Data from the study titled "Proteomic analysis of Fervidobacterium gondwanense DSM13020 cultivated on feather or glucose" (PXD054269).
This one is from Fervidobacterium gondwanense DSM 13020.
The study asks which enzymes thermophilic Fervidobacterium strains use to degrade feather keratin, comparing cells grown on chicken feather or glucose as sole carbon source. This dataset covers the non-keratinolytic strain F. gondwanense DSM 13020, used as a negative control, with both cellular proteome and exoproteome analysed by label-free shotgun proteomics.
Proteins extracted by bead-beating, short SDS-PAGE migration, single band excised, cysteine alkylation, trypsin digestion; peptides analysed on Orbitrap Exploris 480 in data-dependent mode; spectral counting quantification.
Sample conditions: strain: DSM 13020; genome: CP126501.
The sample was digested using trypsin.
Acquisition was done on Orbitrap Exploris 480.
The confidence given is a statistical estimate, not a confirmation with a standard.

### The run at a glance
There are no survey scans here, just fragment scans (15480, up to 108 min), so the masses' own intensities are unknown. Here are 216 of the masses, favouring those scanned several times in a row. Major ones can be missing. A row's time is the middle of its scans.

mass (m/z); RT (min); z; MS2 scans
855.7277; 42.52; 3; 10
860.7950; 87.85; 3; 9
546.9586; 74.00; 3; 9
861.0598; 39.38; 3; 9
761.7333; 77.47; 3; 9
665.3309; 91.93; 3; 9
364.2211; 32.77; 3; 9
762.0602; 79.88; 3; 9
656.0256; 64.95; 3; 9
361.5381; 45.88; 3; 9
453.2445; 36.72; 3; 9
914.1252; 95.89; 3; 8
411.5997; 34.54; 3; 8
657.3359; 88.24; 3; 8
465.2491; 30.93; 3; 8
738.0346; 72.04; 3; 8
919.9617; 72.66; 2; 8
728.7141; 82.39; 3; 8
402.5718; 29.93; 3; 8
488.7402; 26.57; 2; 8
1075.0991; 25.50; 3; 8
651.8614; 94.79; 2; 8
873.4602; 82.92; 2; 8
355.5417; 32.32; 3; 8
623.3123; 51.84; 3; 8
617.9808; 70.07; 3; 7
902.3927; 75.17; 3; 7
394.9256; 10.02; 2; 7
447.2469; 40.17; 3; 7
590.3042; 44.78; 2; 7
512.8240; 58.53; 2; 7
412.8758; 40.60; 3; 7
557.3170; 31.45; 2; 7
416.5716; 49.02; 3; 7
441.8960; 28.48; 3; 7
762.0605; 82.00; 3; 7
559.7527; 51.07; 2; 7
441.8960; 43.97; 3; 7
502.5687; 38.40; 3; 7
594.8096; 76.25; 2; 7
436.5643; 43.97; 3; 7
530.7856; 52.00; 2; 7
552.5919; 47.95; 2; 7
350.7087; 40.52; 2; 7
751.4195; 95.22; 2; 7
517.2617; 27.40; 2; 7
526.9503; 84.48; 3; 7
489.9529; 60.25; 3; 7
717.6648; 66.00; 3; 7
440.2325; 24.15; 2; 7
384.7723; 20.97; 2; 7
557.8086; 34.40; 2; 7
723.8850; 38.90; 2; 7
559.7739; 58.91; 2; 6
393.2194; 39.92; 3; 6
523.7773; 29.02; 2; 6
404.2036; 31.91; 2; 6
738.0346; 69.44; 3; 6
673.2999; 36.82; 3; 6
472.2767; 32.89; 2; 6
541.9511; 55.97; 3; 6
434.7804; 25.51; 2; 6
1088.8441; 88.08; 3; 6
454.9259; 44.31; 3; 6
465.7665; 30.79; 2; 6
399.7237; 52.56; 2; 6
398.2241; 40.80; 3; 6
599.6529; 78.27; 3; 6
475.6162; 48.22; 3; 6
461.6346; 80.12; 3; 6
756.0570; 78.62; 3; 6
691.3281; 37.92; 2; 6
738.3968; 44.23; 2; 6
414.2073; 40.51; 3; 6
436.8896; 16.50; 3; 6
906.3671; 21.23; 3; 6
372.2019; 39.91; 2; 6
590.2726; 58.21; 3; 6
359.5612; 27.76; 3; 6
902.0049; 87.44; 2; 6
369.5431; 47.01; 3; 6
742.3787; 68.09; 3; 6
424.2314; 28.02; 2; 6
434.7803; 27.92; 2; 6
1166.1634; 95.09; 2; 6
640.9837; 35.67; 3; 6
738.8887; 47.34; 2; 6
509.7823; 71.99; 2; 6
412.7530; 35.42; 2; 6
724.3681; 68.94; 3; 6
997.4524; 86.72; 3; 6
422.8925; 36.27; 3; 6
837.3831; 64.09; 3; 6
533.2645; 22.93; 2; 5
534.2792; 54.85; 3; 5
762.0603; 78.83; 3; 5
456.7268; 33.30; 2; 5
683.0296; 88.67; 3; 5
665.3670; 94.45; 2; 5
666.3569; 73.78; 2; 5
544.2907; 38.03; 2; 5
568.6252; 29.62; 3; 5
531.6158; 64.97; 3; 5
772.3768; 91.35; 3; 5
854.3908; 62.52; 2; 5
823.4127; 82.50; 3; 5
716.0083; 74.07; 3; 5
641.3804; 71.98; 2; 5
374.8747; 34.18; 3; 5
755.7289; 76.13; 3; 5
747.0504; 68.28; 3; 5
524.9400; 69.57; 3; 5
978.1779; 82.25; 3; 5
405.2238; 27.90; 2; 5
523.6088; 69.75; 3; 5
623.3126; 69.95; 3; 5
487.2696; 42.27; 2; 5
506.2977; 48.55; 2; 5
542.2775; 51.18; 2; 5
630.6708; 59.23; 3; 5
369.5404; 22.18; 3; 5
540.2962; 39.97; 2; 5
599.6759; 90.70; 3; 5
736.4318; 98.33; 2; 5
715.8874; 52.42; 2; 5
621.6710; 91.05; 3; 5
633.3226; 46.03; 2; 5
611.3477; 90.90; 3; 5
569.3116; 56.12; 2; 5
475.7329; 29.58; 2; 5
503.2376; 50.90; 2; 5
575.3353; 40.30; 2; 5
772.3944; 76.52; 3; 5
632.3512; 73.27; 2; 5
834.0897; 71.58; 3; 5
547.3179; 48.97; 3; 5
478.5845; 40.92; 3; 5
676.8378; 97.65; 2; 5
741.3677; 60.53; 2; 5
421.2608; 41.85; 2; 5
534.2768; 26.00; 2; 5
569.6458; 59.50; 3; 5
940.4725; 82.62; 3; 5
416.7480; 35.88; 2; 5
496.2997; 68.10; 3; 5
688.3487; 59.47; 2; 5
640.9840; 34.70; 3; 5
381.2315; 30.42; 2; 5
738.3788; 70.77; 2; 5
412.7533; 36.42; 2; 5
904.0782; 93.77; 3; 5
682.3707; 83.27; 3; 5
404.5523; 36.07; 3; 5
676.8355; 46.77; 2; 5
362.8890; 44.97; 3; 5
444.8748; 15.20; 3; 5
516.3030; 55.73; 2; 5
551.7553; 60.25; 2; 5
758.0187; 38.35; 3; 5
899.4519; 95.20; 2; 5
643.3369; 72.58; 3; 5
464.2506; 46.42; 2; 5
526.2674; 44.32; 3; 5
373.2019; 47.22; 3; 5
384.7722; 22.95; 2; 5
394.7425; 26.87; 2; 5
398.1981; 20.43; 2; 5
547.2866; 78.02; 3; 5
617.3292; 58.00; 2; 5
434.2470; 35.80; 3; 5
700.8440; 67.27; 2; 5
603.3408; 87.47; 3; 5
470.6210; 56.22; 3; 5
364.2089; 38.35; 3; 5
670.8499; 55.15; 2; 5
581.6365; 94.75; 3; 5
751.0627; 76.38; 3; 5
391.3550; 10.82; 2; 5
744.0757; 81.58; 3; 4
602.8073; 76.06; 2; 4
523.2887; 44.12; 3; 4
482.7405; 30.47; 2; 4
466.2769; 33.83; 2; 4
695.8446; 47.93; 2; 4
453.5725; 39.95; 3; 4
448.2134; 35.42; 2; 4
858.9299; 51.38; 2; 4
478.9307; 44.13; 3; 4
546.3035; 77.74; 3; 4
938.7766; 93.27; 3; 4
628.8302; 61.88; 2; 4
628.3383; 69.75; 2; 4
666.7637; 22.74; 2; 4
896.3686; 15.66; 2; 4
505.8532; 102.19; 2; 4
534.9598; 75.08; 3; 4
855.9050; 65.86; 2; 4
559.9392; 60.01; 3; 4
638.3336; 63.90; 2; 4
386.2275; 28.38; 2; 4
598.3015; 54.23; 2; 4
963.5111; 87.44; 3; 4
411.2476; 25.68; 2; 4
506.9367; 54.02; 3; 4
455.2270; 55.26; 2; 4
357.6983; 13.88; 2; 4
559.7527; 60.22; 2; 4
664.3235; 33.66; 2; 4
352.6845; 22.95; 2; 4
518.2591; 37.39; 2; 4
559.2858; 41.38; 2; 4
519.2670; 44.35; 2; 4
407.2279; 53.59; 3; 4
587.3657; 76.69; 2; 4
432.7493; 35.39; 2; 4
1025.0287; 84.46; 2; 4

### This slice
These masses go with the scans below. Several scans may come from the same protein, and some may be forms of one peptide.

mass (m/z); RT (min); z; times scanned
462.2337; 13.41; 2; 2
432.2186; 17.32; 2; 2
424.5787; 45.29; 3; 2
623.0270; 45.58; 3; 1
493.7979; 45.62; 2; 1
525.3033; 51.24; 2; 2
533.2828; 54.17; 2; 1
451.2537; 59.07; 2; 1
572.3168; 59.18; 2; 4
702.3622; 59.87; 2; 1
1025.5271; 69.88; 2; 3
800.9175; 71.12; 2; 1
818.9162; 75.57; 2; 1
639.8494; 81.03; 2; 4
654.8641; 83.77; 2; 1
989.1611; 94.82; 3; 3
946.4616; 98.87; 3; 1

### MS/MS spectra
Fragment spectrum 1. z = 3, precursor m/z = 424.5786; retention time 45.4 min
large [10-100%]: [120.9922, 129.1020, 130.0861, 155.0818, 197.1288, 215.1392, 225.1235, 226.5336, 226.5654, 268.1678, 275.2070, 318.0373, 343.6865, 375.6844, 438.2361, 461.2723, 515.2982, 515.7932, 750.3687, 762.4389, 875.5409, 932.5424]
Possible identities: {"ELPGITSIADKK": 0.90}
Protein: Phosphoglycerate kinase (pgk, A0A1M7T5Y9)
Labelled peaks:
m/z 129.1020: y1-H2O
m/z 130.0861: y1-NH3
m/z 215.1392: a2
m/z 225.1235: b2-H2O
m/z 268.1678: int. LPG
m/z 275.2070: y2
m/z 461.2723: y4
m/z 515.2982: y10²⁺
m/z 762.4389: y7
m/z 932.5424: y9

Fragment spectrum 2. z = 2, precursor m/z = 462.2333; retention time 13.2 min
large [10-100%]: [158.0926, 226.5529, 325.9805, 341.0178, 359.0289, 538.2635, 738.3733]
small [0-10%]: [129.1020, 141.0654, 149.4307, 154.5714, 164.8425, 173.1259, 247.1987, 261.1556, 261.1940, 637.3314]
Possible identities: {"NATVYNNK": 0.99}
Protein: Multiple sugar transport system substrate-binding protein (SAMN02745226_00012, A0A1M7RQG2)
Labelled peaks:
m/z 129.1020: y1-H2O
m/z 158.0926: a2
m/z 261.1556: y2
m/z 538.2635: y4
m/z 637.3314: y5
m/z 738.3733: y6

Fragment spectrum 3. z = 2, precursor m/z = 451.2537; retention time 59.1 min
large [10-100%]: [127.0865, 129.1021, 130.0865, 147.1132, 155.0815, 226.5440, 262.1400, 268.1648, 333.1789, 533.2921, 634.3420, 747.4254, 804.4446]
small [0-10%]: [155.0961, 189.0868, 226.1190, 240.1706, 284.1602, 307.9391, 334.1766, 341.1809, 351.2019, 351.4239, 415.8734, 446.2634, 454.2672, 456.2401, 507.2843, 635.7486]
Possible identities: {"PGITSIADK": 0.99}
Protein: Phosphoglycerate kinase (pgk, A0A1M7T5Y9)
Labelled peaks:
m/z 127.0865: a2
m/z 129.1021: y1-H2O
m/z 130.0865: y1-NH3
m/z 147.1132: y1
m/z 155.0815: b2
m/z 189.0868: int. TS
m/z 240.1706: a3
m/z 262.1400: y2
m/z 268.1648: b3
m/z 333.1789: y3
m/z 351.2019: b4-H2O
m/z 446.2634: y4
m/z 456.2401: b5
m/z 533.2921: y5
m/z 634.3420: y6
m/z 747.4254: y7
m/z 804.4446: y8

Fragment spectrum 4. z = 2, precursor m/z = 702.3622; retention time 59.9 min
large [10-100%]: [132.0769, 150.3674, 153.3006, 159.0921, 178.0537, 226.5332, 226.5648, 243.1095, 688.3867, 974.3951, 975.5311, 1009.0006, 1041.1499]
Possible identities: {"NQWSSLPLTTEK": 0.85}
Protein: Multiple sugar transport system substrate-binding protein (SAMN02745226_00012, A0A1M7RQG2)
Labelled peaks:
m/z 159.0921: W immonium
m/z 243.1095: b2
m/z 688.3867: y6
m/z 975.5311: y9

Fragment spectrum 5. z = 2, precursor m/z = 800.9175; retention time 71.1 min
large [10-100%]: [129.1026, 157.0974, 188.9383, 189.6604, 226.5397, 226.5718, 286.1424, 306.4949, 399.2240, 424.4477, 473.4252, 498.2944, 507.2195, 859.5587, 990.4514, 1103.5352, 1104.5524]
Possible identities: {"GVELVIPTDAVC(cam)AQ(deam)K": 0.85}
Protein: Phosphoglycerate kinase (pgk, A0A1M7T5Y9)
Labelled peaks:
m/z 129.1026: a2
m/z 157.0974: b2
m/z 286.1424: b3
m/z 399.2240: b4
m/z 498.2944: b5
m/z 507.2195: y4
m/z 990.4514: y9
m/z 1103.5352: y10

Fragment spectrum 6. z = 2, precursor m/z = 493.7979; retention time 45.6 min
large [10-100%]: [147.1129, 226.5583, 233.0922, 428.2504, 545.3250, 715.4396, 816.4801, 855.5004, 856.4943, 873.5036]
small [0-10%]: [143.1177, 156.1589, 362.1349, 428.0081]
Possible identities: {"IGTGIIEGVK": 0.99}
Protein: Multiple sugar transport system substrate-binding protein (SAMN02745226_00012, A0A1M7RQG2)
Labelled peaks:
m/z 143.1177: a2
m/z 147.1129: y1
m/z 428.2504: y9-H2O²⁺
m/z 545.3250: y5
m/z 715.4396: y7
m/z 816.4801: y8
m/z 855.5004: y9-H2O
m/z 873.5036: y9

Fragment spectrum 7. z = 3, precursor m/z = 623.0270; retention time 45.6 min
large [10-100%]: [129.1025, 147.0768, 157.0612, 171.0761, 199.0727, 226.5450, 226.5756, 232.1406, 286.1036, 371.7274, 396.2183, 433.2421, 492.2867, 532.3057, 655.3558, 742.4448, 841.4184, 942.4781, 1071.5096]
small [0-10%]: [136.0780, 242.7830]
Possible identities: {"KVPQVAVTSTNPLVTQGK": 0.60}
Protein: 4-hydroxy-3-methylbut-2-enyl diphosphate reductase (SAMN02745226_01631, A0A1M7T773), if the peptide is right
Labelled peaks:
m/z 129.1025: y1-H2O
m/z 371.7274: y7²⁺
m/z 433.2421: y4
m/z 532.3057: y5
m/z 742.4448: y7

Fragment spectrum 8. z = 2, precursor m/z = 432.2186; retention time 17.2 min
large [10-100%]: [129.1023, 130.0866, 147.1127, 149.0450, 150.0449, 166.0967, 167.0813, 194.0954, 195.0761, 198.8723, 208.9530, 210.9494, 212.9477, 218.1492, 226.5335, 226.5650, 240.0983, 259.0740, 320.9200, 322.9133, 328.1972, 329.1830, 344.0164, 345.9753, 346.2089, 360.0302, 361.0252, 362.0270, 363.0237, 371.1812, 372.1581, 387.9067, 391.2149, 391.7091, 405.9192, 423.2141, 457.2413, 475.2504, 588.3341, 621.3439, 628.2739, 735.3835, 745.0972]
Possible identities: {"QM(ox)LEQAK": 0.99}
Protein: Phosphoglycerate kinase (pgk, A0A1M7T5Y9)
Labelled peaks:
m/z 129.1023: y1-H2O
m/z 130.0866: y1-NH3
m/z 147.1127: y1
m/z 218.1492: y2
m/z 259.0740: b2-NH3
m/z 328.1972: y3-H2O
m/z 329.1830: y3-NH3
m/z 346.2089: y3
m/z 372.1581: b3-NH3
m/z 423.2141: precursor-H2O²⁺
m/z 457.2413: y4-H2O
m/z 475.2504: y4
m/z 588.3341: y5
m/z 628.2739: b5-H2O

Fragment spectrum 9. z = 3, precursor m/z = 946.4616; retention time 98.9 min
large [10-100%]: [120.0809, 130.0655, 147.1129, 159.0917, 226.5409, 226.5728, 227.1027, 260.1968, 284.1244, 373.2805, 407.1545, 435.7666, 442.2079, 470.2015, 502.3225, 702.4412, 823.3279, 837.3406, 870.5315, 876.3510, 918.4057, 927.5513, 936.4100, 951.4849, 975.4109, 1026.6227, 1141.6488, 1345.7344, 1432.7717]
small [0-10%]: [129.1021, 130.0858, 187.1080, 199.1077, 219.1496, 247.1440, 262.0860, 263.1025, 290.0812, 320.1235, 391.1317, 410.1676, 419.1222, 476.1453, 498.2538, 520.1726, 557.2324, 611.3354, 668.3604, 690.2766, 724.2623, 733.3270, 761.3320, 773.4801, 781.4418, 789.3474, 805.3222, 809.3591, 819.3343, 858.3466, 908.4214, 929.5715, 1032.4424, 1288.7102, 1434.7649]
Possible identities: {"VFTC(cam)EEGIPEGWSGFDVGPASIELIK": 0.99}
Protein: Phosphoglycerate kinase (pgk, A0A1M7T5Y9)
Labelled peaks:
m/z 120.0809: F immonium
m/z 129.1021: y1-H2O
m/z 130.0858: y1-NH3
m/z 147.1129: y1
m/z 159.0917: W immonium
m/z 199.1077: int. PE-CO
m/z 219.1496: a2
m/z 227.1027: int. PE
m/z 247.1440: b2
m/z 260.1968: y2
m/z 262.0860: int. TC(cam)
m/z 263.1025: int. FD
m/z 284.1244: int. PEG
m/z 290.0812: int. C(cam)E
m/z 320.1235: int. GFD
m/z 373.2805: y3
m/z 407.1545: int. SGFD
m/z 419.1222: int. C(cam)EE
m/z 435.7666: y8²⁺
m/z 470.2015: int. PEGW
m/z 476.1453: int. C(cam)EEG
m/z 498.2538: int. PASIE
m/z 502.3225: y4
m/z 520.1726: int. TC(cam)EE
m/z 557.2324: int. PEGWS
m/z 611.3354: int. PASIEL
m/z 702.4412: y6
m/z 773.4801: y7
m/z 805.3222: b7-H2O
m/z 823.3279: b7
m/z 870.5315: y8
m/z 908.4214: a8
m/z 918.4057: b8-H2O
m/z 927.5513: y9
m/z 936.4100: b8
m/z 951.4849: y18²⁺
m/z 1026.6227: y10
m/z 1141.6488: y11
m/z 1288.7102: y12
m/z 1345.7344: y13
m/z 1432.7717: y14

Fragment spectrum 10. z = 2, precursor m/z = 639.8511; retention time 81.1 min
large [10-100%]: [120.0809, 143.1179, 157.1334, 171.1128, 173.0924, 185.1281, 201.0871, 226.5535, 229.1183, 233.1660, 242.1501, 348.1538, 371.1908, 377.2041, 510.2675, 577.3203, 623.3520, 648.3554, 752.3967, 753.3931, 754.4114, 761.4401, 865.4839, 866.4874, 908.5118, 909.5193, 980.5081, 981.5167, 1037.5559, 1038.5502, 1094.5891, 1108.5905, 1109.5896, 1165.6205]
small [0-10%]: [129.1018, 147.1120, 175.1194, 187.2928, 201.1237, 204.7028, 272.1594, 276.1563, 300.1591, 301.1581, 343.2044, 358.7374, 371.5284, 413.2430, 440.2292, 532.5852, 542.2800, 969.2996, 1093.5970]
Possible identities: {"AVAEFIASLTEK": 0.99}
Protein: Phosphoglycerate kinase (pgk, A0A1M7T5Y9)
Labelled peaks:
m/z 120.0809: F immonium
m/z 129.1018: y1-H2O
m/z 143.1179: a2
m/z 147.1120: y1
m/z 171.1128: b2
m/z 173.0924: int. AE-CO
m/z 201.0871: int. AE
m/z 201.1237: int. SL
m/z 242.1501: b3
m/z 272.1594: int. IAS
m/z 276.1563: y2
m/z 348.1538: int. AEF
m/z 371.1908: b4
m/z 377.2041: y3
m/z 577.3203: y5
m/z 648.3554: y6
m/z 761.4401: y7
m/z 908.5118: y8
m/z 909.5193: y8 13C
m/z 1037.5559: y9
m/z 1038.5502: y9 13C
m/z 1108.5905: y10
m/z 1109.5896: y10 13C
Likely also present: LALDLEIATYR [z=2] - y1 175.1194, b2 185.1281, b4 413.2430, y4 510.2675, y5 623.3520, y6 752.3967, y7 865.4839, y8 980.5081, y9 1093.5970

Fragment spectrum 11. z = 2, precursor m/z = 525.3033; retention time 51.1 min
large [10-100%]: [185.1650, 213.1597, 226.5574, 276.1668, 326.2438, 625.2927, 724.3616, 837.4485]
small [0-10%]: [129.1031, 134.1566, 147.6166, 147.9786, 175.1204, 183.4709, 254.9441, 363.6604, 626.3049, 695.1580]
Possible identities: {"IVLVYADTR": 0.99}
Protein: 4-hydroxy-3-methylbut-2-enyl diphosphate reductase (SAMN02745226_01631, A0A1M7T773)
Labelled peaks:
m/z 175.1204: y1
m/z 185.1650: a2
m/z 213.1597: b2
m/z 276.1668: y2
m/z 326.2438: b3
m/z 625.2927: y5
m/z 724.3616: y6
m/z 837.4485: y7

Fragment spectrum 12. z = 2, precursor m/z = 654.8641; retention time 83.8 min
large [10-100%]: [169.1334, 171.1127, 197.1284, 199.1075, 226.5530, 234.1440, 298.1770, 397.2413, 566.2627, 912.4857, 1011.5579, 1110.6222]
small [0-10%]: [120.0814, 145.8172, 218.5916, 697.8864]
Possible identities: {"TPVVGDFFVISK": 0.90}
Protein: Multiple sugar transport system substrate-binding protein (SAMN02745226_00012, A0A1M7RQG2)
Labelled peaks:
m/z 120.0814: F immonium
m/z 169.1334: int. PV-CO
m/z 171.1127: a2
m/z 197.1284: int. PV
m/z 199.1075: b2
m/z 234.1440: y2
m/z 298.1770: b3
m/z 397.2413: b4
m/z 912.4857: y8
m/z 1011.5579: y9
m/z 1110.6222: y10

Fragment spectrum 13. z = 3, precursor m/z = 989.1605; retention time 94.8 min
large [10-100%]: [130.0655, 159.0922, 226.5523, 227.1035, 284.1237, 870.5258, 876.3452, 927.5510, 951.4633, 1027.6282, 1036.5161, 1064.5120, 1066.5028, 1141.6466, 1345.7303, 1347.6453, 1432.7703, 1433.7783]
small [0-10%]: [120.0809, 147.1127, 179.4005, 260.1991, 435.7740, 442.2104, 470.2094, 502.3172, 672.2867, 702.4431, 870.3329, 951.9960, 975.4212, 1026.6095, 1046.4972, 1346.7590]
Compared with scan 9, the neutral mass is about 128.10 Da heavier. Shared peaks include scan 9's y6, y8, y8²⁺, y9, y10, y11, y13 and y14. Moved by the same mass: scan 9's b8 to 1064.5120 (b9 here).
Possible identities: {"KVFTC(cam)EEGIPEGWSGFDVGPASIELIK": 0.90}
Protein: Phosphoglycerate kinase (pgk, A0A1M7T5Y9)
Labelled peaks:
m/z 120.0809: F immonium
m/z 147.1127: y1
m/z 159.0922: W immonium
m/z 227.1035: int. PE
m/z 260.1991: y2
m/z 284.1237: int. PEG
m/z 435.7740: y8²⁺
m/z 502.3172: y4
m/z 702.4431: y6
m/z 870.5258: y8
m/z 927.5510: y9
m/z 1026.6095: y10
m/z 1036.5161: a9
m/z 1046.4972: b9-H2O
m/z 1064.5120: b9
m/z 1141.6466: y11
m/z 1345.7303: y13
m/z 1347.6453: b12
m/z 1432.7703: y14
m/z 1433.7783: y14 13C

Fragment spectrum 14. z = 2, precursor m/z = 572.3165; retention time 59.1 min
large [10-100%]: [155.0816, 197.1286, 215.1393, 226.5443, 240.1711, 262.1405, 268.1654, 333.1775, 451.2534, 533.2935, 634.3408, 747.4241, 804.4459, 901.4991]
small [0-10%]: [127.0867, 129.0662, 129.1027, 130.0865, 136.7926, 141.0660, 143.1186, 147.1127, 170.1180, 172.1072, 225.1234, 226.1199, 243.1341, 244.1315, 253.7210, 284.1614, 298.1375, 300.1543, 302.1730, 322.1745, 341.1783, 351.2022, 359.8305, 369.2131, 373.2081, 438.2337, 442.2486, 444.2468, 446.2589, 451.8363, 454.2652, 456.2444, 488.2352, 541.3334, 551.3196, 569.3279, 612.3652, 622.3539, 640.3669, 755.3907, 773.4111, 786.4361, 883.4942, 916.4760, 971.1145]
Against scan 1, the neutral mass is about 128.10 Da lighter. Shifted by that mass, divided by the ion's charge: scan 1's y2 to 147.1127 (y1 here), y4 to 333.1775 (y3 here), y7 to 634.3408 (y6 here), y9 to 804.4459 (y8 here), y10²⁺ to 451.2534 (y9²⁺ here).
Possible identities: {"ELPGITSIADK": 0.99}
Protein: Phosphoglycerate kinase (pgk, A0A1M7T5Y9)
Labelled peaks:
m/z 127.0867: int. PG-CO
m/z 129.1027: y1-H2O
m/z 130.0865: y1-NH3
m/z 147.1127: y1
m/z 155.0816: int. PG
m/z 215.1393: a2
m/z 225.1234: b2-H2O
m/z 243.1341: b2
m/z 244.1315: y2-H2O
m/z 262.1405: y2
m/z 268.1654: int. LPG
m/z 284.1614: int. ITS-H2O
m/z 300.1543: int. IAD
m/z 302.1730: int. ITS
m/z 322.1745: b3-H2O
m/z 333.1775: y3
m/z 369.2131: int. PGIT
m/z 373.2081: int. TSIA
m/z 442.2486: y9-H2O²⁺
m/z 446.2589: y4
m/z 451.2534: y9²⁺
m/z 456.2444: int. PGITS
m/z 533.2935: y5
m/z 569.3279: int. PGITSI
m/z 634.3408: y6
m/z 747.4241: y7
m/z 786.4361: y8-H2O
m/z 804.4459: y8
m/z 883.4942: y9-H2O
m/z 901.4991: y9

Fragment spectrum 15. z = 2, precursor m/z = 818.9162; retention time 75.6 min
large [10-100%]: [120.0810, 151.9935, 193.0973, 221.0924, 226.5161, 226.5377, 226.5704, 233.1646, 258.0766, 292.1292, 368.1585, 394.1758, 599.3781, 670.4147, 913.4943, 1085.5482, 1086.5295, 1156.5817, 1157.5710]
Possible identities: {"GYFIAGDGADAPELIK": 0.90}
Protein: 4-hydroxy-3-methylbut-2-enyl diphosphate reductase (SAMN02745226_01631, A0A1M7T773)
Labelled peaks:
m/z 120.0810: F immonium
m/z 193.0973: a2
m/z 221.0924: b2
m/z 368.1585: b3
m/z 599.3781: y5
m/z 670.4147: y6
m/z 913.4943: y9
m/z 1085.5482: y11
m/z 1156.5817: y12

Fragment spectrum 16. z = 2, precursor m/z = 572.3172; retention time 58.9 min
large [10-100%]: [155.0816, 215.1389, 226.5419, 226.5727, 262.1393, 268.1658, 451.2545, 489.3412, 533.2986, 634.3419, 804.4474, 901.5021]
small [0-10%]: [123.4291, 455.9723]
Same precursor as scan 14 and at about the same time. Shared peaks include scan 14's y2, y5, y6, y8, y9 and y9²⁺.
Possible identities: {"ELPGITSIADK": 0.99}
Protein: Phosphoglycerate kinase (pgk, A0A1M7T5Y9)
Labelled peaks:
m/z 155.0816: int. PG
m/z 215.1389: a2
m/z 262.1393: y2
m/z 268.1658: int. LPG
m/z 451.2545: y9²⁺
m/z 533.2986: y5
m/z 634.3419: y6
m/z 804.4474: y8
m/z 901.5021: y9

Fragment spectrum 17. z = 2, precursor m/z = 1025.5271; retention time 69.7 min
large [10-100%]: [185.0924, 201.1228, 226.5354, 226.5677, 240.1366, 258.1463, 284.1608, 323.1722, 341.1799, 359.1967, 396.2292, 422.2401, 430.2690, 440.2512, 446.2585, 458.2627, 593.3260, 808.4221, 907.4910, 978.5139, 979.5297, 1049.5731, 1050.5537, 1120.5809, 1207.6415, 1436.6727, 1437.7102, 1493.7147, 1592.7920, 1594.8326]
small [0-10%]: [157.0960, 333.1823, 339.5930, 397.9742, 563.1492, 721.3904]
Possible identities: {"GVTTVVGGGDSAAAVSQFGLEK": 0.99}
Protein: Phosphoglycerate kinase (pgk, A0A1M7T5Y9)
Labelled peaks:
m/z 157.0960: b2
m/z 201.1228: int. VT
m/z 240.1366: b3-H2O
m/z 258.1463: b3
m/z 341.1799: b4-H2O
m/z 359.1967: b4
m/z 430.2690: a5
m/z 440.2512: b5-H2O
m/z 446.2585: y4
m/z 458.2627: b5
m/z 593.3260: y5
m/z 721.3904: y6
m/z 808.4221: y7
m/z 907.4910: y8
m/z 978.5139: y9
m/z 1049.5731: y10
m/z 1120.5809: y11
m/z 1207.6415: y12
m/z 1493.7147: y16
m/z 1592.7920: y17

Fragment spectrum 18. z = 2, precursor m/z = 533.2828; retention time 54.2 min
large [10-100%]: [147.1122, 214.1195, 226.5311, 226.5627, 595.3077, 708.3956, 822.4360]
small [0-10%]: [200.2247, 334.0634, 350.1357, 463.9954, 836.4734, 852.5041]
Possible identities: {"GSVNIADYVK": 0.90}
Protein: Multiple sugar transport system substrate-binding protein (SAMN02745226_00012, A0A1M7RQG2)
Labelled peaks:
m/z 147.1122: y1
m/z 350.1357: int. ADY
m/z 595.3077: y5
m/z 708.3956: y6
m/z 822.4360: y7

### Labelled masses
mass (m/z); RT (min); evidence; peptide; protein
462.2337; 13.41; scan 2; NATVYNNK; Multiple sugar transport system substrate-binding protein (A0A1M7RQG2)
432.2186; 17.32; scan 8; QM(ox)LEQAK; pgk
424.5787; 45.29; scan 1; ELPGITSIADKK; pgk
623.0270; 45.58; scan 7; KVPQVAVTSTNPLVTQGK (uncertain); 4-hydroxy-3-methylbut-2-enyl diphosphate reductase (A0A1M7T773), if the peptide is right
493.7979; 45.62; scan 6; IGTGIIEGVK; Multiple sugar transport system substrate-binding protein (A0A1M7RQG2)
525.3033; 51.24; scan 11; IVLVYADTR; 4-hydroxy-3-methylbut-2-enyl diphosphate reductase (A0A1M7T773)
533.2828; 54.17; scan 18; GSVNIADYVK; Multiple sugar transport system substrate-binding protein (A0A1M7RQG2)
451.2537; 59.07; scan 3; PGITSIADK; pgk
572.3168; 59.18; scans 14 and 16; ELPGITSIADK; pgk
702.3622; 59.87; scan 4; NQWSSLPLTTEK; Multiple sugar transport system substrate-binding protein (A0A1M7RQG2)
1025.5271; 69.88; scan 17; GVTTVVGGGDSAAAVSQFGLEK; pgk
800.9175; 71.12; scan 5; GVELVIPTDAVC(cam)AQ(deam)K; pgk
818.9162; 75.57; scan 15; GYFIAGDGADAPELIK; 4-hydroxy-3-methylbut-2-enyl diphosphate reductase (A0A1M7T773)
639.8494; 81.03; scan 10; AVAEFIASLTEK; pgk
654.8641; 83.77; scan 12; TPVVGDFFVISK; Multiple sugar transport system substrate-binding protein (A0A1M7RQG2)
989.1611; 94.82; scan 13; KVFTC(cam)EEGIPEGWSGFDVGPASIELIK; pgk
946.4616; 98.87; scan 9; VFTC(cam)EEGIPEGWSGFDVGPASIELIK; pgk

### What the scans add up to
- Scans 1, 3, 5, 8, 9, 10, 13, 14, 16 and 17: 9 peptides of Phosphoglycerate kinase (pgk, A0A1M7T5Y9). These scans cover residues 248-254, 257-271, 279-305, 334-367 and 387-398 of its 399 residues.
- Scans 2, 4, 6, 12 and 18: 5 peptides of Multiple sugar transport system substrate-binding protein (SAMN02745226_00012, A0A1M7RQG2). These scans cover residues 113-120, 281-292, 324-335, 358-367 and 403-412 of its 434 residues.
- Scans 11 and 15: 2 peptides of 4-hydroxy-3-methylbut-2-enyl diphosphate reductase (SAMN02745226_01631, A0A1M7T773). These scans cover residues 58-66 and 235-250 of its 370 residues. Scan 7 may belong here too.